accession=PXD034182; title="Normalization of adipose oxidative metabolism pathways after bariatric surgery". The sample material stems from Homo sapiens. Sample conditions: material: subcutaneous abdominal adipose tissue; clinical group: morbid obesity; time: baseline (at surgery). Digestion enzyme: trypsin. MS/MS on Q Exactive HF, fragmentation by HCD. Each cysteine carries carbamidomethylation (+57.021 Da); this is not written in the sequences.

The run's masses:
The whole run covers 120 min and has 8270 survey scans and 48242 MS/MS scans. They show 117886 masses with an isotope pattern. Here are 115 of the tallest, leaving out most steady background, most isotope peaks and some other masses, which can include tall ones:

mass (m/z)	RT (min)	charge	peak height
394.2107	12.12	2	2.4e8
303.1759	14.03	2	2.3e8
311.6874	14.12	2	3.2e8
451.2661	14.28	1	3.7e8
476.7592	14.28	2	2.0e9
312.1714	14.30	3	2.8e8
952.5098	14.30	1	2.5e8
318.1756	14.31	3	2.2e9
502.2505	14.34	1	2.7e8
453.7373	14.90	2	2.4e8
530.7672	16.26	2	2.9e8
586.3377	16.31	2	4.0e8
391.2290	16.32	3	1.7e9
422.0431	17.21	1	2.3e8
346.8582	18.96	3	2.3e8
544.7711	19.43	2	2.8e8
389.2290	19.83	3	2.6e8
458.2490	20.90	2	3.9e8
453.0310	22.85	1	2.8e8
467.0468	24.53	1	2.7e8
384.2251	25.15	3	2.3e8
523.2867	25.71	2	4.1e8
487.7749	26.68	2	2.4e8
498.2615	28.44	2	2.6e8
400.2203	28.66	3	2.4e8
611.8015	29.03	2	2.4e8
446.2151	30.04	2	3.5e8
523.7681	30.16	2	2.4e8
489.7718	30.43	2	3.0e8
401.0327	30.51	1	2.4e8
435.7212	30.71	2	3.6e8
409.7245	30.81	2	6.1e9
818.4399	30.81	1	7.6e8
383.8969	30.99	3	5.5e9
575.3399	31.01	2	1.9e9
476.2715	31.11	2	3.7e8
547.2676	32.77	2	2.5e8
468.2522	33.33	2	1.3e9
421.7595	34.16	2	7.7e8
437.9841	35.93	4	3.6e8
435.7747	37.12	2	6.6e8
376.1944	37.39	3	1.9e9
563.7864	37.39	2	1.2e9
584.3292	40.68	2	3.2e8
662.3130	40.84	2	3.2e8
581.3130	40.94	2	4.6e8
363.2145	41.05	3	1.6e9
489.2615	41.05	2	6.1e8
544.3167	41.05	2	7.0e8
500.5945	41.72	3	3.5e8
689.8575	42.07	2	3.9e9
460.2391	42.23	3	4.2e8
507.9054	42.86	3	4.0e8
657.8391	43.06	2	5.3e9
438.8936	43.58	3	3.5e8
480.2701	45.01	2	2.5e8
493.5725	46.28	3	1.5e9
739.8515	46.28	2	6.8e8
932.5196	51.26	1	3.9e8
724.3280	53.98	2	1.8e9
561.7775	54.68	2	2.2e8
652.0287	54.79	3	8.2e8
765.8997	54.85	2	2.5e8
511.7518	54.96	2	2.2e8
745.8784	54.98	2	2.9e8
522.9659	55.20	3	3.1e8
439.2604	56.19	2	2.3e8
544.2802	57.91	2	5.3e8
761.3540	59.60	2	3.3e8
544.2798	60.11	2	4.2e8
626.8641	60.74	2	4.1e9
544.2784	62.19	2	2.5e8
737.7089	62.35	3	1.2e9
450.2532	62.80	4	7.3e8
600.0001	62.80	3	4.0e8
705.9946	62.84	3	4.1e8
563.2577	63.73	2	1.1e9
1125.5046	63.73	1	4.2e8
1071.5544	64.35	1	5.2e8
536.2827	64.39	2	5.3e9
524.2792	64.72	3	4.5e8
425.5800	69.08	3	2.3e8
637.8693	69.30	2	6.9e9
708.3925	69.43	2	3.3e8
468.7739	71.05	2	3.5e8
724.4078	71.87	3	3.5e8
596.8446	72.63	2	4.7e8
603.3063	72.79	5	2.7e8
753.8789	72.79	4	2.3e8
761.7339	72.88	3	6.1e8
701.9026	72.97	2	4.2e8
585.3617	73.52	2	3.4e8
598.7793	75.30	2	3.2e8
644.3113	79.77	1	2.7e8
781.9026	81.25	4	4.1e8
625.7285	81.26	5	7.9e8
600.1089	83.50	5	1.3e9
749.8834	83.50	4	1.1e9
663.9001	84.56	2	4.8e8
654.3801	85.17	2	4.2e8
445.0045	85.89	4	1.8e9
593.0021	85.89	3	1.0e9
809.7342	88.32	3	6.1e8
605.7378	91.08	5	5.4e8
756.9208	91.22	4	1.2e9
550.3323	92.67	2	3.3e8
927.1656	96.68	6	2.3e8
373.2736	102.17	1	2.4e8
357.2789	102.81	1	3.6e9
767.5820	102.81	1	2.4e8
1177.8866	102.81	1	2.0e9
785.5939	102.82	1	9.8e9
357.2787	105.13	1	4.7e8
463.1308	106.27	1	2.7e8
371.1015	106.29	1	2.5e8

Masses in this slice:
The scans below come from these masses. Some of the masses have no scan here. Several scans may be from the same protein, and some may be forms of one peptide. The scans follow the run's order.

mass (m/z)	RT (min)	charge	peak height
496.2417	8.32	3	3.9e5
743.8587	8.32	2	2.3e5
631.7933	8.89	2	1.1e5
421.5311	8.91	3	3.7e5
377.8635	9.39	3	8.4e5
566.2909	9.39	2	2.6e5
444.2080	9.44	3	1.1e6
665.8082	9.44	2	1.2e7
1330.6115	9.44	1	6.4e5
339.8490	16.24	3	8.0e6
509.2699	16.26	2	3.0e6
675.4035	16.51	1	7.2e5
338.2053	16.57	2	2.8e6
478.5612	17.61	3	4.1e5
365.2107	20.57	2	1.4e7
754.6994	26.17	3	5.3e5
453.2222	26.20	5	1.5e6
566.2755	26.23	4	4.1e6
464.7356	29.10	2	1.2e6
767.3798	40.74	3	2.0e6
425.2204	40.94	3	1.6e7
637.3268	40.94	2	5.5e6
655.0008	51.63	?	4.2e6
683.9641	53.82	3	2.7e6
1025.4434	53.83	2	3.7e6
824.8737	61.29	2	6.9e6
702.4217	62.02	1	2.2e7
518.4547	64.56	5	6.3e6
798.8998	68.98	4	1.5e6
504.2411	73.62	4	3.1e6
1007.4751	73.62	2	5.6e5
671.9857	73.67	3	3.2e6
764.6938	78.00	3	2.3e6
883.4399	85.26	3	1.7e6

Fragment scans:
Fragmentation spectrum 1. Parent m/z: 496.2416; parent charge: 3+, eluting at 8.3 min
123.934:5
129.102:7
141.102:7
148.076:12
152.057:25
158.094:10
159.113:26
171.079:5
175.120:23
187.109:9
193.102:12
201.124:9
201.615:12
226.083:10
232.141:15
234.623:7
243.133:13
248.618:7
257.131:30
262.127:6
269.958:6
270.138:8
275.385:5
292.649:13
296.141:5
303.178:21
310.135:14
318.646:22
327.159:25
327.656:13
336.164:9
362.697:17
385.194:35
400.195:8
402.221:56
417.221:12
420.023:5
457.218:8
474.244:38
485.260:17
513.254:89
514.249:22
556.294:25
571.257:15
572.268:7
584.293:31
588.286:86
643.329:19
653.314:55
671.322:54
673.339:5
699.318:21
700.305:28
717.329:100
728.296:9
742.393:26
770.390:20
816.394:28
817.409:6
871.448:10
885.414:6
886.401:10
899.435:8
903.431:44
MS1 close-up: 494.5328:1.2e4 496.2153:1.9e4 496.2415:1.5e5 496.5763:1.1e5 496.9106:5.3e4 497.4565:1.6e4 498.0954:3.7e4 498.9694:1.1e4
Annotated peaks:
175.120: y(1)+ +R
232.141: y(2)+ +G
303.178: y(3)+ +A
417.221: y(4)+ +N
474.244: y(5)+ +G
588.286: y(6)+ +N
717.329: y(7)+ +E
816.394: y(8)+ +V
903.431: y(9)+ +S
385.194: b(4)+
193.102: b(4)++
513.254: b(5)+ +Q
257.131: b(5)++
584.293: b(6)+ +A
292.649: b(6)++
671.322: b(7)+ +S
336.164: b(7)++
770.390: b(8)+ +V
899.435: b(9)+ +E
158.094: y(1)-NH3+
400.195: y(4)-NH3+
457.218: y(5)-NH3+
571.257: y(6)-NH3+
699.318: y(7)-H2O+
700.305: y(7)-NH3+
885.414: y(9)-H2O+
886.401: y(9)-NH3+
248.618: b(5)-NH3++
653.314: b(7)-H2O+
327.159: b(7)-H2O++
327.656: b(7)-NH3++
485.260: a(5)+
556.294: a(6)+
643.329: a(7)+
742.393: a(8)+
159.113: int SV-CO
187.109: int SV
Peptide: RGGNQASVENGNAGR (confidence 99%)

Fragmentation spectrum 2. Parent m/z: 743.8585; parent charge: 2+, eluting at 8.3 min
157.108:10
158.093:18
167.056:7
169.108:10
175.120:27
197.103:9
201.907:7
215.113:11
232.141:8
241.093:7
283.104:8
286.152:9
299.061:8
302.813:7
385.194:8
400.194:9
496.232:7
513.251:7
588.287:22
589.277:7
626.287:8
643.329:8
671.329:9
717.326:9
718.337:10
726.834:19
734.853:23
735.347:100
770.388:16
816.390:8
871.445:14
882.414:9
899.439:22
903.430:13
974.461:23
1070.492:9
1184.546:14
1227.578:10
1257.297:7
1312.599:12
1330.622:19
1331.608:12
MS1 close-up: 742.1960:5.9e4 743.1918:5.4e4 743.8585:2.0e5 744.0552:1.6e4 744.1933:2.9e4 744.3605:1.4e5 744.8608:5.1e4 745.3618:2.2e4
The same neutral mass as scan 1, in a different charge state and at about the same time. Shared peaks include scan 1's b(8)+, b(9)+, y(1)+, y(2)+, y(6)+, y(7)+, y(8)+ and y(9)+.
Annotated peaks:
175.120: y(1)+ +R
232.141: y(2)+ +G
588.287: y(6)+
717.326: y(7)+ +E
816.390: y(8)+ +V
903.430: y(9)+ +S
974.461: y(10)+ +A
1330.622: y(14)+
385.194: b(4)+
513.251: b(5)+ +Q
671.329: b(7)+ +AS
770.388: b(8)+ +V
899.439: b(9)+ +E
1070.492: b(11)+ +NG
1184.546: b(12)+ +N
1312.599: b(14)+ +AG
157.108: y(1)-H2O+
158.093: y(1)-NH3+
215.113: y(2)-NH3+
286.152: y(3)-NH3+
400.194: y(4)-NH3+
197.103: b(2)-NH3+
496.232: b(5)-NH3+
882.414: b(9)-NH3+
643.329: a(7)+
871.445: a(9)+
734.853: p-H2O++
735.347: p-NH3++
Peptide: RGGNQASVENGNAGR (confidence 99%)

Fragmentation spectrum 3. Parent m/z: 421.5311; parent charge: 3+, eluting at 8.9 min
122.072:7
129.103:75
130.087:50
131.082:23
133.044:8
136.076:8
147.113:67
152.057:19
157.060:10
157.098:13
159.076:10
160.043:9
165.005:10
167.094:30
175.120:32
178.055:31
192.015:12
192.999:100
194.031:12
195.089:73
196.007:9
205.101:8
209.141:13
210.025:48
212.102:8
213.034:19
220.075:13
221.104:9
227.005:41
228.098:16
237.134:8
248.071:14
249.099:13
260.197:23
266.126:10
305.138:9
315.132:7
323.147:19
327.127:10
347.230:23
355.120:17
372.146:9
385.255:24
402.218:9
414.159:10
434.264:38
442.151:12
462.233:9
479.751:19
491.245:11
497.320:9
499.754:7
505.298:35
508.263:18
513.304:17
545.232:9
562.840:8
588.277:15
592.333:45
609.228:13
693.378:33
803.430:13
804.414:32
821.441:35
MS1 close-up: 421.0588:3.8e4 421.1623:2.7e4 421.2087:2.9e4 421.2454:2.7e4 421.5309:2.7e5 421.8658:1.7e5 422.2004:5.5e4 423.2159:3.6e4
Annotated peaks:
147.113: y(1)+ +K
260.197: y(2)+ +L
347.230: y(3)+ +S
434.264: y(4)+ +S
505.298: y(5)+ +A
592.333: y(6)+ +S
693.378: y(7)+ +T
821.441: y(8)+ +Q
479.751: y(9)++ +H
508.263: y(10)++ +G
588.277: y(11)++ +C
248.071: b(2)+ +SC
442.151: b(4)+ +GH
129.103: y(1)-H2O+
130.087: y(1)-NH3+
803.430: y(8)-H2O+
804.414: y(8)-NH3+
402.218: y(8)-H2O++
499.754: y(10)-NH3++
327.127: b(6)-H2O++
220.075: a(2)+
414.159: a(4)+
323.147: int GHQ
355.120: int CGH
133.044: imm C(cam)
Peptide: SCGHQTSASSLK (confidence 99%)

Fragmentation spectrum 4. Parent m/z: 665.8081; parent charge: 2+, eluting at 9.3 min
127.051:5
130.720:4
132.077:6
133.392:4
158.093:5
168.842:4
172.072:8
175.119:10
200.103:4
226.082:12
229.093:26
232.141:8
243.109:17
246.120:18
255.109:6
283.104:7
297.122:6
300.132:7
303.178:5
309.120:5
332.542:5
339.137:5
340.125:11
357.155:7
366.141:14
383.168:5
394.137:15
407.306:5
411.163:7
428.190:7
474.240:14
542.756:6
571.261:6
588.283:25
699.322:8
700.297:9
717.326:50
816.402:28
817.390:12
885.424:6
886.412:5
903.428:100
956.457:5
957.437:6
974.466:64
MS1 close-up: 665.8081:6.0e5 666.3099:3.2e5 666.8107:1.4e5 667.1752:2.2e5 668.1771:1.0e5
Against scan 2, this peptide measures about 156.10 Da lighter. Shared peaks include scan 2's y(1)+, y(2)+, y(6)+, y(7)+, y(8)+, y(9)+ and y(10)+. Shifted by that mass: scan 2's b(4)+ to 229.093 (b(3)+ here), b(5)+ to 357.155 (b(4)+ here).
Annotated peaks:
175.119: y(1)+ +R
232.141: y(2)+ +G
303.178: y(3)+ +A
474.240: y(5)+ +GN
588.283: y(6)+ +N
717.326: y(7)+ +E
816.402: y(8)+ +V
903.428: y(9)+ +S
974.466: y(10)+ +A
229.093: b(3)+ +GGN
357.155: b(4)+ +Q
428.190: b(5)+ +A
158.093: y(1)-NH3+
571.261: y(6)-NH3+
699.322: y(7)-H2O+
700.297: y(7)-NH3+
885.424: y(9)-H2O+
886.412: y(9)-NH3+
956.457: y(10)-H2O+
957.437: y(10)-NH3+
542.756: y(11)-H2O++
339.137: b(4)-H2O+
340.125: b(4)-NH3+
411.163: b(5)-NH3+
172.072: int GN
200.103: int QA
243.109: int NQ
300.132: int GNQ
Peptide: GGNQASVENGNAGR (confidence 99%)

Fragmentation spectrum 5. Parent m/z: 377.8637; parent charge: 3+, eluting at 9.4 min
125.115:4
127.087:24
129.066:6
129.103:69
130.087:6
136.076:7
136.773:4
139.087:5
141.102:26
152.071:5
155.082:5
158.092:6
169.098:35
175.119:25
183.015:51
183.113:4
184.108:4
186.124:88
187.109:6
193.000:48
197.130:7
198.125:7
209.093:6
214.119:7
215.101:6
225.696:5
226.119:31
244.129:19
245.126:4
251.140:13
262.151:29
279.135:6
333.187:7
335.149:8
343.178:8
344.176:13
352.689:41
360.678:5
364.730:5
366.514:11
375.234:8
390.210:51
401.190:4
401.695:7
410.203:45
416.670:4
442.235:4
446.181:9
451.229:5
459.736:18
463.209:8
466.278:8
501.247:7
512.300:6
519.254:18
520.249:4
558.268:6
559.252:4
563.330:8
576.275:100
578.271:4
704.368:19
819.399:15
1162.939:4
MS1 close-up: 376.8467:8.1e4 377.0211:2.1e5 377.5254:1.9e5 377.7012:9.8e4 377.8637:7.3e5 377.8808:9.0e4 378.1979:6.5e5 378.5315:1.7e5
Annotated peaks:
175.119: y(1)+ +R
262.151: y(2)+ +S
333.187: y(3)+ +A
390.210: y(4)+ +G
519.254: y(5)+ +E
576.275: y(6)+ +G
704.368: y(7)+ +K
352.689: y(7)++
819.399: y(8)+ +D
410.203: y(8)++
459.736: y(9)++ +V
214.119: b(2)+ +NV
158.092: y(1)-NH3+
245.126: y(2)-NH3+
501.247: y(5)-H2O+
558.268: y(6)-H2O+
559.252: y(6)-NH3+
344.176: y(7)-NH3++
186.124: a(2)+
129.066: int GA
187.109: int VD-CO
215.101: int VD
244.129: int DK
Peptide: NVVDKGEGASR (confidence 99%)

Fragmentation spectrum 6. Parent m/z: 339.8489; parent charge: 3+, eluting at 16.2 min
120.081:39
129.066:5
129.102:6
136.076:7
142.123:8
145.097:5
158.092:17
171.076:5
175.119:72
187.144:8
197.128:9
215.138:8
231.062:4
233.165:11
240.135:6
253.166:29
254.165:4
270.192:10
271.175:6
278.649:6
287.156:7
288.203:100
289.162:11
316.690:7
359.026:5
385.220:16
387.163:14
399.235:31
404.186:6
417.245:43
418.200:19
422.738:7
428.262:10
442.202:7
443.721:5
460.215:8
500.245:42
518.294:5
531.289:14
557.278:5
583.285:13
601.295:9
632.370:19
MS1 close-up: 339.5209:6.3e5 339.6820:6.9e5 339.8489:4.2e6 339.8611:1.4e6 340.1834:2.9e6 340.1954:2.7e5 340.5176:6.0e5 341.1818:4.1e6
Annotated peaks:
175.119: y(1)+ +R
288.203: y(2)+ +L
417.245: y(3)+ +E
518.294: y(4)+ +T
270.192: b(2)+ +LR
385.220: b(3)+ +D
500.245: b(4)+ +D
601.295: b(5)+ +T
158.092: y(1)-NH3+
271.175: y(2)-NH3+
399.235: y(3)-H2O+
443.721: y(7)-H2O++
253.166: b(2)-NH3+
583.285: b(5)-H2O+
231.062: int DD
387.163: int RDD
Peptide: LRDDTELR (confidence 99%)

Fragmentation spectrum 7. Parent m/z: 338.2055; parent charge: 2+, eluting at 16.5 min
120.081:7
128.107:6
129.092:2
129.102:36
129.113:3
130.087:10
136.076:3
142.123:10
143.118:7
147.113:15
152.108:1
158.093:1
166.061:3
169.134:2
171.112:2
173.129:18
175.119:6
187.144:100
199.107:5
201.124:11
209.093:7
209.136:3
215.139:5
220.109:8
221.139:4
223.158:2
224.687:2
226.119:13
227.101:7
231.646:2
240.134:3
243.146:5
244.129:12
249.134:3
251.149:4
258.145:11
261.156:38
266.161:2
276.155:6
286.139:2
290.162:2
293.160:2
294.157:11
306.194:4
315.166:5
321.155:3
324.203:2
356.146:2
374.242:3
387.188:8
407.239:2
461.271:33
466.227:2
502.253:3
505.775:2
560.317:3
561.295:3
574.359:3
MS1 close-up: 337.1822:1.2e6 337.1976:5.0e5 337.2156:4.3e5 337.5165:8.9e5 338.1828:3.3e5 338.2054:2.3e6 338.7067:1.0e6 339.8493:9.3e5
Annotated peaks:
147.113: y(1)+ +K
374.242: y(4)+ +GGI
461.271: y(5)+ +S
574.359: y(6)+ +L
215.139: b(2)+ +TL
129.102: y(1)-H2O+
130.087: y(1)-NH3+
187.144: a(2)+
240.134: int LSG-H2O
258.145: int LSG
315.166: int LSGG
Peptide: TLSGGIK (confidence 90%)

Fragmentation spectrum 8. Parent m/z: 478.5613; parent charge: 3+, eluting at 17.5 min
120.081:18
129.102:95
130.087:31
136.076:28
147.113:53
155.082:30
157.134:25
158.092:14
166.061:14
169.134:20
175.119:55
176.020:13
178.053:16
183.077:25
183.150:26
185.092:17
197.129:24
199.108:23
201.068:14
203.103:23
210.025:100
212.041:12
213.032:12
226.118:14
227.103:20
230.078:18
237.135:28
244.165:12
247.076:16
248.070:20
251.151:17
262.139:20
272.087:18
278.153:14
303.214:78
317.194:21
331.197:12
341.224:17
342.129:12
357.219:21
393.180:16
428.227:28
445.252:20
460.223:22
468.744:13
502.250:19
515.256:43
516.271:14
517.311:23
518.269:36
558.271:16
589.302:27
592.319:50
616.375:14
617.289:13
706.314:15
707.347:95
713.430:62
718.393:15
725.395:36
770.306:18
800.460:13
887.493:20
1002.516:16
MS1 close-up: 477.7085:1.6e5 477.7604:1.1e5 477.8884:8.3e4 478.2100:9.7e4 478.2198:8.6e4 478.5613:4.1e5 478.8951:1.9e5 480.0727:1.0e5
Annotated peaks:
175.119: y(1)+ +R
303.214: y(2)+ +K
517.311: y(4)+ +VD
616.375: y(5)+ +V
713.430: y(6)+ +P
357.219: y(6)++
800.460: y(7)+ +S
887.493: y(8)+ +S
1002.516: y(9)+ +D
247.076: b(2)+ +MD
158.092: y(1)-NH3+
Peptide: MDNADSSPVVDKR (confidence 99%)

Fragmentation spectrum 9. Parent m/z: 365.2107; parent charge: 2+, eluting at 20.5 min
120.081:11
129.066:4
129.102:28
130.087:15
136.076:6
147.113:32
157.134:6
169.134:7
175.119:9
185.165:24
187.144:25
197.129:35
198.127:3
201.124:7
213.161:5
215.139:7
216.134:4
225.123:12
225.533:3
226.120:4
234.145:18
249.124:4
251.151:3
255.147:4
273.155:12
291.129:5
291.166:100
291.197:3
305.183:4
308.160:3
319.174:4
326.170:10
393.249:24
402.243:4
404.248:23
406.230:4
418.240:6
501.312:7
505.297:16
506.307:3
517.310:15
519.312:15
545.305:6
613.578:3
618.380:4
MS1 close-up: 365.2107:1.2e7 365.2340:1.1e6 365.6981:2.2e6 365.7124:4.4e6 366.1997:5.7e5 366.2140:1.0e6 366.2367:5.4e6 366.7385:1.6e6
Annotated peaks:
147.113: y(1)+ +K
404.248: y(4)+ +SVA
505.297: y(5)+ +T
618.380: y(6)+ +I
225.123: b(2)+ +[-17.0265]-QI
326.170: b(3)+ +T
129.102: y(1)-H2O+
130.087: y(1)-NH3+
201.124: y(2)-NH3+
308.160: b(3)-H2O+
197.129: a(2)+
Peptide: [-17.0265]-QITSVAK (confidence 95%)

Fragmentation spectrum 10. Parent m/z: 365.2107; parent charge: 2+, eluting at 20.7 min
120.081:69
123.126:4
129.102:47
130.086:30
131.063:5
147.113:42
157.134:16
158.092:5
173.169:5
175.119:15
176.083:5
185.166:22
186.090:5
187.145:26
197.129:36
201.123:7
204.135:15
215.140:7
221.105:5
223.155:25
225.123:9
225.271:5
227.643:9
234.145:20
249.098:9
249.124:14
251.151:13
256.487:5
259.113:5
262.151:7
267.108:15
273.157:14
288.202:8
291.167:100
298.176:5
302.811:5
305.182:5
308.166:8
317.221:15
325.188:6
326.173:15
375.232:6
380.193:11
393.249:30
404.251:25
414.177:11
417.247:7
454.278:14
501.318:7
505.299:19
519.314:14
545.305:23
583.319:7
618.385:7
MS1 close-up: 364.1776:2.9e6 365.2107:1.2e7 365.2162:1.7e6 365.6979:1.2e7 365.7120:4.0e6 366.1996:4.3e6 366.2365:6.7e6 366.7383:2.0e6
The same precursor as scan 9 and at about the same time. The peaks in common include that scan's b(2)+, b(3)+, y(1)+, y(4)+, y(5)+ and y(6)+.
Annotated peaks:
147.113: y(1)+ +K
317.221: y(3)+ +VA
404.251: y(4)+ +S
505.299: y(5)+ +T
618.385: y(6)+ +I
225.123: b(2)+ +[-17.0265]-QI
326.173: b(3)+ +T
583.319: b(6)+ +SVA
129.102: y(1)-H2O+
130.086: y(1)-NH3+
201.123: y(2)-NH3+
308.166: b(3)-H2O+
197.129: a(2)+
298.176: a(3)+
Peptide: [-17.0265]-QITSVAK (confidence 99%)

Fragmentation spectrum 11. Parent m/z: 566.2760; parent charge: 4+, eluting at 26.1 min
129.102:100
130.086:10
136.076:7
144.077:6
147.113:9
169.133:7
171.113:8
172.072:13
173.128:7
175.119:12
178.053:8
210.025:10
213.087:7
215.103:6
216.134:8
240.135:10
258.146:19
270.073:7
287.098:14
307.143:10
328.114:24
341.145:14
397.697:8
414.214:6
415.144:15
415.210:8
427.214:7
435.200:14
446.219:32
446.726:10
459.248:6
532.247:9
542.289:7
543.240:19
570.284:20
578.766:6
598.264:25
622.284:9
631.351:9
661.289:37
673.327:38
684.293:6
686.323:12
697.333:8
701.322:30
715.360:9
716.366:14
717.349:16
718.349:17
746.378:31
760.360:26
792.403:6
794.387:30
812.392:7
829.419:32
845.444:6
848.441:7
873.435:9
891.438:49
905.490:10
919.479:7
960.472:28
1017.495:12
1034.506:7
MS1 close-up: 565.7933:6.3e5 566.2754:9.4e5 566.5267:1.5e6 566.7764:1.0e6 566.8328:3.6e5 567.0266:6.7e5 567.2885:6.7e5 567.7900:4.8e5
Annotated peaks:
147.113: y(1)+ +K
307.143: y(2)+ +C
435.200: y(4)+ +GA
598.264: y(5)+ +Y
697.333: y(6)+ +V
794.387: y(7)+ +P
397.697: y(7)++
891.438: y(8)+ +P
446.219: y(8)++
717.349: y(13)++
570.284: b(5)+
701.322: b(6)+ +M
829.419: b(7)+ +K
415.210: b(7)++
578.766: b(10)++ +PDD
622.284: b(11)++ +S
686.323: b(12)++ +K
129.102: y(1)-H2O+
130.086: y(1)-NH3+
684.293: b(6)-NH3+
812.392: b(7)-NH3+
542.289: a(5)+
673.327: a(6)+
328.114: int PDD
415.144: int PDDS
543.240: int PDDSK
136.076: imm Y
Peptide: RPMGQMKPDDSKPPVYGACK (confidence 99%)

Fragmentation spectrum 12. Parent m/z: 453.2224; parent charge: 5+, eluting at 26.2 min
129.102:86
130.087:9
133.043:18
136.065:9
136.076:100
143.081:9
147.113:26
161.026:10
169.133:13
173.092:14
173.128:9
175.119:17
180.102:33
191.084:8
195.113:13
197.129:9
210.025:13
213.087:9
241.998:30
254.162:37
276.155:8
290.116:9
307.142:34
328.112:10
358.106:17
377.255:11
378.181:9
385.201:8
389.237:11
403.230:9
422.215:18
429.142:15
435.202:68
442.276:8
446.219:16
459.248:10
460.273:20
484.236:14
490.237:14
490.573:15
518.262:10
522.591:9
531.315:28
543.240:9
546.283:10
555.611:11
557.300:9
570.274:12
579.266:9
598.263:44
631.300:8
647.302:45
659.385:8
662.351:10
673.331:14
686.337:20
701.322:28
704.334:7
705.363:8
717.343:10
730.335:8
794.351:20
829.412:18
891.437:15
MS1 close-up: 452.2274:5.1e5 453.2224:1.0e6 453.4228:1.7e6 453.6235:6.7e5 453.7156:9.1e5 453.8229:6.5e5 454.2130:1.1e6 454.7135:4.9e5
The same neutral mass as scan 11, in a different charge state and at about the same time. The peaks in common include scan 11's b(12)++, y(1)+, y(2)+, y(4)+, y(5)+, y(8)+, y(8)++ and y(13)++.
Annotated peaks:
147.113: y(1)+ +K
307.142: y(2)+ +C
378.181: y(3)+ +A
435.202: y(4)+ +G
598.263: y(5)+ +Y
891.437: y(8)+ +PPV
446.219: y(8)++
717.343: y(13)++
254.162: b(2)+ +RP
385.201: b(3)+ +M
570.274: b(5)+ +GQ
701.322: b(6)+ +M
829.412: b(7)+ +K
686.337: b(12)++
490.237: b(13)+++ +P
522.591: b(14)+++ +P
555.611: b(15)+++ +V
129.102: y(1)-H2O+
130.087: y(1)-NH3+
290.116: y(2)-NH3+
673.331: a(6)+
169.133: int PV-CO
195.113: int PP
197.129: int PV
213.087: int PD
328.112: int PDD
543.240: int PDDSK
133.043: imm C(cam)
136.076: imm Y
490.573: b(13)+++ isotope
Peptide: RPMGQMKPDDSKPPVYGACK (confidence 99%)
Probably co-isolated: EDMAALEK (2+, m/z 453.72): y(2)+ 276.155, y(3)+ 389.237, y(4)+ 460.273, y(5)+ 531.315, y(6)+ 662.351

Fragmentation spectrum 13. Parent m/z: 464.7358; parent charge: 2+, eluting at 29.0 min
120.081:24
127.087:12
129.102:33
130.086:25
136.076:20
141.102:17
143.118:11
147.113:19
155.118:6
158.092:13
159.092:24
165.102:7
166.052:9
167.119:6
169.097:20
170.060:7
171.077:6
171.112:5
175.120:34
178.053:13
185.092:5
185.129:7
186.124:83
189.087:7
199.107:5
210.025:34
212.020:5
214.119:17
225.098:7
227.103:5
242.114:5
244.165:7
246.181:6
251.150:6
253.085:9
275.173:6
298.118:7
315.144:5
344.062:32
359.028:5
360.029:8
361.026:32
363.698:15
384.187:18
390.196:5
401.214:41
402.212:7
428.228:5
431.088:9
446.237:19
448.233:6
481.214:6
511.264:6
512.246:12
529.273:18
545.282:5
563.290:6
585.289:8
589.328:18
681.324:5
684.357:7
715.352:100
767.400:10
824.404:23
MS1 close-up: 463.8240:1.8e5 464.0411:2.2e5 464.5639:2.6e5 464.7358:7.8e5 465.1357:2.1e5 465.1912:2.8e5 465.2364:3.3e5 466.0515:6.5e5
Annotated peaks:
175.120: y(1)+ +R
401.214: y(3)+ +PE
529.273: y(4)+ +Q
715.352: y(5)+ +W
214.119: b(2)+ +NV
158.092: y(1)-NH3+
384.187: y(3)-NH3+
511.264: y(4)-H2O+
512.246: y(4)-NH3+
186.124: a(2)+
159.092: imm W
Peptide: NVWQPER (confidence 99%)

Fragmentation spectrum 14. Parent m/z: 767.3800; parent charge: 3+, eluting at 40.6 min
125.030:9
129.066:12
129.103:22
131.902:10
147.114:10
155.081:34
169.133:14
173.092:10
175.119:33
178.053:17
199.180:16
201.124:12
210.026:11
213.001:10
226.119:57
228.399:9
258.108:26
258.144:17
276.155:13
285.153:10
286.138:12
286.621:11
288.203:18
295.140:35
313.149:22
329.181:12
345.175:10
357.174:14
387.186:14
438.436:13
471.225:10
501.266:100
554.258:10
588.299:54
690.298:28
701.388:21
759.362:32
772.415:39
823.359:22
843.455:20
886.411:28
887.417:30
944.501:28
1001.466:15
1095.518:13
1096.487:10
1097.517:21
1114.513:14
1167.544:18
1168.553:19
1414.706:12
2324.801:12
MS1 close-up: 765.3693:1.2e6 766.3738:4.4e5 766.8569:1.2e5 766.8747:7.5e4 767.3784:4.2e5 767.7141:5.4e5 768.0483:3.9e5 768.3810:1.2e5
Annotated peaks:
147.114: y(1)+ +K
276.155: y(2)+ +E
501.266: y(4)+ +PQ
588.299: y(5)+ +S
701.388: y(6)+ +L
772.415: y(7)+ +A
843.455: y(8)+ +A
944.501: y(9)+ +T
1414.706: y(15)+
345.175: b(3)+ +TDK
173.092: b(3)++
690.298: b(6)+ +TDE
886.411: b(8)+ +PV
129.103: y(1)-H2O+
258.144: y(2)-H2O+
387.186: y(3)-NH3+
286.138: y(5)-NH3++
226.119: int PGA
295.140: int SPQ-H2O
313.149: int SPQ
887.417: b(8)+ isotope
Peptide: TDKTDEPVPGASSATAALSPQEK (confidence 99%)

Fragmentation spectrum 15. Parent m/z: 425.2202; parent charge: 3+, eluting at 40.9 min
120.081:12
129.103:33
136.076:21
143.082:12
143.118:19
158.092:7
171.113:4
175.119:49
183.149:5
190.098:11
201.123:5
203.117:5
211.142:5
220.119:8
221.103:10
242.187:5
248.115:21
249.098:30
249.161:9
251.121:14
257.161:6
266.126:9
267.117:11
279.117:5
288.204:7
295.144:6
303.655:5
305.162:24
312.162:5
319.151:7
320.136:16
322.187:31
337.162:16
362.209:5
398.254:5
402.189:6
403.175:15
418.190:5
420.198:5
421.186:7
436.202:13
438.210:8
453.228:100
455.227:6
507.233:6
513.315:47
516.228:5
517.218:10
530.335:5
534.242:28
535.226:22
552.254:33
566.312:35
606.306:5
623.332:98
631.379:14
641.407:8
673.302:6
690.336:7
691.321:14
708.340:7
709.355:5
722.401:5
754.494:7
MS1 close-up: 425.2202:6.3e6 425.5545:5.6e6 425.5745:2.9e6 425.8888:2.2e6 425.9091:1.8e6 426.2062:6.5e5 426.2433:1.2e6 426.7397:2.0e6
Annotated peaks:
175.119: y(1)+ +R
322.187: y(2)+ +F
453.228: y(3)+ +M
566.312: y(4)+ +I
623.332: y(5)+ +G
722.401: y(6)+ +V
266.126: b(2)+ +QH
337.162: b(3)+ +A
438.210: b(4)+ +T
552.254: b(5)+ +N
708.340: b(7)+ +VG
158.092: y(1)-NH3+
305.162: y(2)-NH3+
436.202: y(3)-NH3+
606.306: y(5)-NH3+
303.655: y(5)-NH3++
248.115: b(2)-H2O+
249.098: b(2)-NH3+
319.151: b(3)-H2O+
320.136: b(3)-NH3+
420.198: b(4)-H2O+
421.186: b(4)-NH3+
534.242: b(5)-H2O+
535.226: b(5)-NH3+
690.336: b(7)-H2O+
691.321: b(7)-NH3+
143.118: int GI-CO
171.113: int GI
251.121: int MF-CO
279.117: int MF
120.081: imm F
Peptide: QHATNVGIMFR (confidence 99%)

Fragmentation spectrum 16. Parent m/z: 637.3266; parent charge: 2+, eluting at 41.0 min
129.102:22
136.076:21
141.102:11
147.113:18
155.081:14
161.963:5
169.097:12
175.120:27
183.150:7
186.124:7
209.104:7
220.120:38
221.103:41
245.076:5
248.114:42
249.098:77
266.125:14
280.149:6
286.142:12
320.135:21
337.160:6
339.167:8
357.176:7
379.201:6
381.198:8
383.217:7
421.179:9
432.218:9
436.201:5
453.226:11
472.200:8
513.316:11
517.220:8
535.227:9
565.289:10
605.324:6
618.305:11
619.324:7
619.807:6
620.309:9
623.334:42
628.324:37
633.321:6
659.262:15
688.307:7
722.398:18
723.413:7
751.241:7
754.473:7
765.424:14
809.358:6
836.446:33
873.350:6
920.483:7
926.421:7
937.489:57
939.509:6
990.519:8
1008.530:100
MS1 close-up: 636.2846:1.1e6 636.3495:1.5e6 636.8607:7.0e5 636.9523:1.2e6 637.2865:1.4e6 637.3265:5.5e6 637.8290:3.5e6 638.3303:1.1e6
The same neutral mass as scan 15, at another charge and at about the same time. The peaks in common include that scan's b(2)+, b(3)+, y(1)+, y(3)+, y(5)+ and y(6)+.
Annotated peaks:
175.120: y(1)+ +R
453.226: y(3)+ +MF
623.334: y(5)+ +GI
722.398: y(6)+ +V
836.446: y(7)+ +N
937.489: y(8)+ +T
1008.530: y(9)+ +A
266.125: b(2)+ +QH
337.160: b(3)+ +A
436.201: y(3)-NH3+
990.519: y(9)-H2O+
248.114: b(2)-H2O+
249.098: b(2)-NH3+
320.135: b(3)-NH3+
421.179: b(4)-NH3+
535.227: b(5)-NH3+
633.321: b(6)-H2O+
628.324: p-H2O++
209.104: int HA
Peptide: QHATNVGIMFR (confidence 99%)

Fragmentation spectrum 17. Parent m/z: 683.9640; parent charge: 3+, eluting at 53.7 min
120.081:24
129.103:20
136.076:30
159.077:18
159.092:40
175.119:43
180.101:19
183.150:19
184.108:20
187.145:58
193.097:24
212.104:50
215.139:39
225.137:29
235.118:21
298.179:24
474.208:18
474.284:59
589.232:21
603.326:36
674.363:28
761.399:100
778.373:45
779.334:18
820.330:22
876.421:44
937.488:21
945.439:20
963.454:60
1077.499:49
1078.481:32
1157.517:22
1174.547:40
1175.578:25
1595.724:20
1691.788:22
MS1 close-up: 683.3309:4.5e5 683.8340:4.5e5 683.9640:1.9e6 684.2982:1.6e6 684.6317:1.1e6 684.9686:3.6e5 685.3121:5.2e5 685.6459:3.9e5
Annotated peaks:
175.119: y(1)+ +R
474.284: y(3)+ +WI
603.326: y(4)+ +E
674.363: y(5)+ +A
761.399: y(6)+ +S
876.421: y(7)+ +D
963.454: y(8)+ +S
1077.499: y(9)+ +N
1174.547: y(10)+ +P
589.232: b(5)+
945.439: y(8)-H2O+
1157.517: y(10)-NH3+
159.077: int TG
184.108: int PN-CO
212.104: int PN
159.092: imm W
Peptide: WTGEDSAEPNSDSAEWIR (confidence 99%)

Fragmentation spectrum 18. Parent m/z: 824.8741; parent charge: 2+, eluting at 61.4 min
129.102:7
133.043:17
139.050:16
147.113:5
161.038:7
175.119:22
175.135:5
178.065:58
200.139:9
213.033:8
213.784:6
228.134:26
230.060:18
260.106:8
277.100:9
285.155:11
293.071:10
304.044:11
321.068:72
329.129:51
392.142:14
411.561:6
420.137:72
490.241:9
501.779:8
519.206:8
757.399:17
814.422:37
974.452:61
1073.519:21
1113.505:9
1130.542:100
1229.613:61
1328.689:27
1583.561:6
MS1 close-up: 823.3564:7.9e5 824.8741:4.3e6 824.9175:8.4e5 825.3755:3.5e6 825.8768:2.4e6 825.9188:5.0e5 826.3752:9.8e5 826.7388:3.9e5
Annotated peaks:
175.119: y(1)+ +R
490.241: y(3)+ +WE
757.399: y(6)+ +PGL
814.422: y(7)+ +G
974.452: y(8)+ +C
1073.519: y(9)+ +V
1130.542: y(10)+ +G
1229.613: y(11)+ +V
1328.689: y(12)+ +V
321.068: b(2)+ +CC
420.137: b(3)+ +V
519.206: b(4)+ +V
1113.505: y(10)-NH3+
133.043: a(1)+
293.071: a(2)+
392.142: a(3)+
260.106: int CV
Peptide: CCVVGVCGPGLWER (confidence 99%)

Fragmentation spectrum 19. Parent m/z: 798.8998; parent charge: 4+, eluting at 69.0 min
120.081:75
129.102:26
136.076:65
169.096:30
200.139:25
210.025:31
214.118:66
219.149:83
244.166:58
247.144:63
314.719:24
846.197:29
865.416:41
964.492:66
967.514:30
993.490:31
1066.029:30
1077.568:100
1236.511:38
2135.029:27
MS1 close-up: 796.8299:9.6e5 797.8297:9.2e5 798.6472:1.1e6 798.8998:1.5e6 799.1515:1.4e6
Annotated peaks:
865.416: y(8)+
964.492: y(9)+ +V
1077.568: y(10)+ +I
1066.029: y(19)++
214.118: b(2)+ +VN
136.076: imm Y
Peptide: VNYQANIWALKEEGCTHVIVTTACGSLR selected as M+2 (confidence 55%)

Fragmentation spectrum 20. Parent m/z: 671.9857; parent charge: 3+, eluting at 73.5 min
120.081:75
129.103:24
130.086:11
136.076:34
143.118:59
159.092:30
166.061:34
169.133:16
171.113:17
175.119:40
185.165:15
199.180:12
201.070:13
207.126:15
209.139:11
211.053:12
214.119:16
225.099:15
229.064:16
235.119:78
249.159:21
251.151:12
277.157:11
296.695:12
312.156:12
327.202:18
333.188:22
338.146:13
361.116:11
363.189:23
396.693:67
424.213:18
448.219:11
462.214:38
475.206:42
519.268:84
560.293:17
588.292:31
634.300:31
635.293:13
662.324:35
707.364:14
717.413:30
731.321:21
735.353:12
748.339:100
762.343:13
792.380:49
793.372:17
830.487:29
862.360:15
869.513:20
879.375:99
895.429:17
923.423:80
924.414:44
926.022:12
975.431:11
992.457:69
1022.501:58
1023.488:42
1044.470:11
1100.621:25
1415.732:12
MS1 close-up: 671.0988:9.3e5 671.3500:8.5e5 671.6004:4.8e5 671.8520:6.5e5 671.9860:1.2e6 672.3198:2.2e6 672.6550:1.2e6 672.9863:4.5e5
Annotated peaks:
175.119: y(1)+ +R
333.188: y(3)+ +SA
519.268: y(4)+ +W
634.300: y(5)+ +D
748.339: y(6)+ +N
879.375: y(7)+ +M
992.457: y(8)+ +L
338.146: b(3)+ +AHE
475.206: b(4)+ +H
588.292: b(5)+ +I
735.353: b(6)+ +F
792.380: b(7)+ +G
396.693: b(7)++
923.423: b(8)+ +M
462.214: b(8)++
1022.501: b(9)+ +V
731.321: y(6)-NH3+
862.360: y(7)-NH3+
975.431: y(8)-NH3+
560.293: a(5)+
707.364: a(6)+
895.429: a(8)+
251.151: int HI
361.116: int MND
120.081: imm F
159.092: imm W
Peptide: AHEHIFGMVLMNDWSAR (confidence 99%)

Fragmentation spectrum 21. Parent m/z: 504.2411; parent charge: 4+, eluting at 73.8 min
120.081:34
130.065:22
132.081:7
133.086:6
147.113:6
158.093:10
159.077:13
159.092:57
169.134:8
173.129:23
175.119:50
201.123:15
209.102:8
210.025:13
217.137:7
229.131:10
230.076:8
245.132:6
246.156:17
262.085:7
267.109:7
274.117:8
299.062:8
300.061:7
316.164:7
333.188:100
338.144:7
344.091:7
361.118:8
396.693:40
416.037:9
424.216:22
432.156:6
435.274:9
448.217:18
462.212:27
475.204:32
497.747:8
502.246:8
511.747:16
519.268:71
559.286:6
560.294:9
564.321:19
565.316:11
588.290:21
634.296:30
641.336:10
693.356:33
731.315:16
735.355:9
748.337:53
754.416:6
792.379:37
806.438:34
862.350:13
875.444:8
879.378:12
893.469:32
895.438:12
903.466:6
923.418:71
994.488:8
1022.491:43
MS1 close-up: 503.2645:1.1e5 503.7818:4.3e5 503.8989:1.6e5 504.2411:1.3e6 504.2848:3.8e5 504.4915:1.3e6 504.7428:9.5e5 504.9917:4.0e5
Same neutral mass as scan 20, in a different charge state and at about the same time. The peaks in common include that scan's b(8)++, b(9)+, y(1)+, y(3)+, y(4)+, y(5)+, y(6)+ and y(7)+.
Annotated peaks:
175.119: y(1)+ +R
246.156: y(2)+ +A
333.188: y(3)+ +S
519.268: y(4)+ +W
634.296: y(5)+ +D
748.337: y(6)+ +N
879.378: y(7)+ +M
209.102: b(2)+ +AH
338.144: b(3)+ +E
475.204: b(4)+ +H
588.290: b(5)+ +I
735.355: b(6)+ +F
792.379: b(7)+ +G
396.693: b(7)++
923.418: b(8)+ +M
462.212: b(8)++
1022.491: b(9)+ +V
511.747: b(9)++
158.093: y(1)-NH3+
229.131: y(2)-NH3+
316.164: y(3)-NH3+
731.315: y(6)-NH3+
862.350: y(7)-NH3+
559.286: b(10)-H2O++
560.294: a(5)+
994.488: a(9)+
159.077: int SA
217.137: int LM-CO
230.076: int ND
245.132: int LM
267.109: int HE
274.117: int WS
361.118: int MND
120.081: imm F
159.092: imm W
Peptide: AHEHIFGMVLMNDWSAR (confidence 99%)

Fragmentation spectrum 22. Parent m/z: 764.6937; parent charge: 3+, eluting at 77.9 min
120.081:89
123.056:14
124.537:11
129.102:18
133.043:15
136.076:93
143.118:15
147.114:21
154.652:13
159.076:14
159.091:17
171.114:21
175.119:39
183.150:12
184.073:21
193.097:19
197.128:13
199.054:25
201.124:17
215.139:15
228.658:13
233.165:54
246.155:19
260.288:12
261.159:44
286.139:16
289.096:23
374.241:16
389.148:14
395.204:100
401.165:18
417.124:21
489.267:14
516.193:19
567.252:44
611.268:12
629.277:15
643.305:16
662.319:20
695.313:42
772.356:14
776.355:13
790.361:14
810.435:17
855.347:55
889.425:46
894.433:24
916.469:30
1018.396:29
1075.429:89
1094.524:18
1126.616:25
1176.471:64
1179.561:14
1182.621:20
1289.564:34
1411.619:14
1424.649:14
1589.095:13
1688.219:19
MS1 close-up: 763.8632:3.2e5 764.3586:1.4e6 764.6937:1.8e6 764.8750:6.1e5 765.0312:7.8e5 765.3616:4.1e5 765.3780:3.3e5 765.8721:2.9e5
Annotated peaks:
175.119: y(1)+ +R
395.204: y(3)+ +GY
567.252: y(5)+ +GD
695.313: y(6)+ +Q
855.347: y(7)+ +C
1018.396: y(8)+ +Y
1075.429: y(9)+ +G
1176.471: y(10)+ +T
1289.564: y(11)+ +I
261.159: b(2)+ +FL
374.241: b(3)+ +L
489.267: b(4)+ +D
790.361: b(7)+ +GDE
889.425: b(8)+ +V
643.305: b(6)-H2O+
772.356: b(7)-H2O+
233.165: a(2)+
159.076: int TG
197.128: int IT-H2O
215.139: int IT
286.139: int LDG
289.096: int CQ
401.165: int LDGD
417.124: int DGDE
120.081: imm F
133.043: imm C(cam)
136.076: imm Y
Peptide: FLLDGDEVIITGYCQGDGYR selected as M+1 (confidence 99%)

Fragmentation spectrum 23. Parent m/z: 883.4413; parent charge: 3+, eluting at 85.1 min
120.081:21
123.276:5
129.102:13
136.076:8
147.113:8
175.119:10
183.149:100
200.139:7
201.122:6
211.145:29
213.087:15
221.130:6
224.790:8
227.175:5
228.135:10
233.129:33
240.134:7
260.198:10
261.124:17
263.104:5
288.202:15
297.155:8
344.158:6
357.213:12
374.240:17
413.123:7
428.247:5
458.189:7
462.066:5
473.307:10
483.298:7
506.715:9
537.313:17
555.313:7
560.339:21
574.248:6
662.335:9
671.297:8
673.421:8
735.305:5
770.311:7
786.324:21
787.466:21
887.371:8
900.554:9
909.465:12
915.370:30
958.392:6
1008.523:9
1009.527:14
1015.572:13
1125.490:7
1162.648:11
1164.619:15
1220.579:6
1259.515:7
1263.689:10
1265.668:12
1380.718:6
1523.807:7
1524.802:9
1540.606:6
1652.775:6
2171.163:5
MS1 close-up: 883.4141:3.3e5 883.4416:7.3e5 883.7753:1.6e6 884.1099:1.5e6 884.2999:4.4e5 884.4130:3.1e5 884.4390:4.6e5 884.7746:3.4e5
Annotated peaks:
147.113: y(1)+ +K
260.198: y(2)+ +L
374.240: y(3)+ +N
473.307: y(4)+ +V
560.339: y(5)+ +S
673.421: y(6)+ +L
787.466: y(7)+ +N
900.554: y(8)+ +I
1015.572: y(9)+ +D
1162.648: y(10)+ +F
1263.689: y(11)+ +T
1523.807: y(13)+ +PY
211.145: b(2)+ +PL
1125.490: b(9)+
129.102: y(1)-H2O+
357.213: y(3)-NH3+
183.149: a(2)+
200.139: int IN-CO
201.122: int LS
228.135: int IN
233.129: int PY-CO
261.124: int PY
263.104: int FD
413.123: int CHD
428.247: int INLS
671.297: int PYLCH
786.324: int PYLCHD
120.081: imm F
136.076: imm Y
1524.802: y(13)+ isotope
Peptide: PLPYLCHDEPYTFDINLSVNLK (confidence 99%)

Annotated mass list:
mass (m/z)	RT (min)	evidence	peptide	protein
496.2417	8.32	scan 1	RGGNQASVENGNAGR	SOD3
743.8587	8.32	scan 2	RGGNQASVENGNAGR	SOD3
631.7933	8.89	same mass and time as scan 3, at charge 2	SCGHQTSASSLK	RRAGC
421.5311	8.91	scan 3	SCGHQTSASSLK	RRAGC
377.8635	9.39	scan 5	NVVDKGEGASR	TNS1
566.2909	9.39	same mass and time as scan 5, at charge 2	NVVDKGEGASR	TNS1
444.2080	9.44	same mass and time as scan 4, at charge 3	GGNQASVENGNAGR	SOD3
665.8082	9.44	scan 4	GGNQASVENGNAGR	SOD3
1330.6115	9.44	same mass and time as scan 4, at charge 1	GGNQASVENGNAGR	SOD3
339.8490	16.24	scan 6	LRDDTELR	FAH
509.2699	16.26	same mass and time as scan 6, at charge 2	LRDDTELR	FAH
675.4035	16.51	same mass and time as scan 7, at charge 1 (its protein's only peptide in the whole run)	TLSGGIK	GBP3 (rests on one peptide)
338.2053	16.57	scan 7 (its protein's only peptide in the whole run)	TLSGGIK	GBP3 (rests on one peptide)
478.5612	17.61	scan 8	MDNADSSPVVDKR	KTN1
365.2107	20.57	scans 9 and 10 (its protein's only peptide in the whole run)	[-17.0265]-QITSVAK	ERVFC1 (rests on one peptide)
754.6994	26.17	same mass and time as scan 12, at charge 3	RPMGQMKPDDSKPPVYGACK	FAH
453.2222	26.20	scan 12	RPMGQMKPDDSKPPVYGACK	FAH
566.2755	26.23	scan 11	RPMGQMKPDDSKPPVYGACK	FAH
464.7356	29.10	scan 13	NVWQPER	SGCE
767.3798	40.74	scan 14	TDKTDEPVPGASSATAALSPQEK	TNS1
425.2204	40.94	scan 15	QHATNVGIMFR	FAH
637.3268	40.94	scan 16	QHATNVGIMFR	FAH
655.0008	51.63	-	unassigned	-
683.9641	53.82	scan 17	WTGEDSAEPNSDSAEWIR	SOD3
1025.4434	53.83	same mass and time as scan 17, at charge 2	WTGEDSAEPNSDSAEWIR	SOD3
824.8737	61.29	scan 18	CCVVGVCGPGLWER	SOD3
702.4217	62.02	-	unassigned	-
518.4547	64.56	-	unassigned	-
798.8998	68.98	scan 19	VNYQANIWALKEEGCTHVIVTTACGSLR selected as M+2 (uncertain)	MTAP, if the peptide is right
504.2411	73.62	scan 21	AHEHIFGMVLMNDWSAR	FAH
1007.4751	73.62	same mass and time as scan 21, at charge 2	AHEHIFGMVLMNDWSAR	FAH
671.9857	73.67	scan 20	AHEHIFGMVLMNDWSAR	FAH
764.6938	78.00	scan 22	FLLDGDEVIITGYCQGDGYR selected as M+1	FAH
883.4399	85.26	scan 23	PLPYLCHDEPYTFDINLSVNLK	FAH

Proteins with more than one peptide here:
- Scans 1, 2, 4, 17 and 18: 4 peptides of Extracellular superoxide dismutase [Cu-Zn] (SOD3, P08294). These scans cover residues 19-36, 189-203 and 207-220 of its 240 residues.
- Scans 5 and 14: 2 peptides of Tensin-1 (TNS1, Q9HBL0). These scans cover residues 86-96 and 540-562 of its 1839 residues.
- Scans 6, 11, 12, 15, 16, 20, 21, 22 and 23: 6 peptides of Fumarylacetoacetase (FAH, P16930). These scans cover residues 96-103, 132-142, 175-194, 221-237, 283-304 and 383-402 of its 419 residues.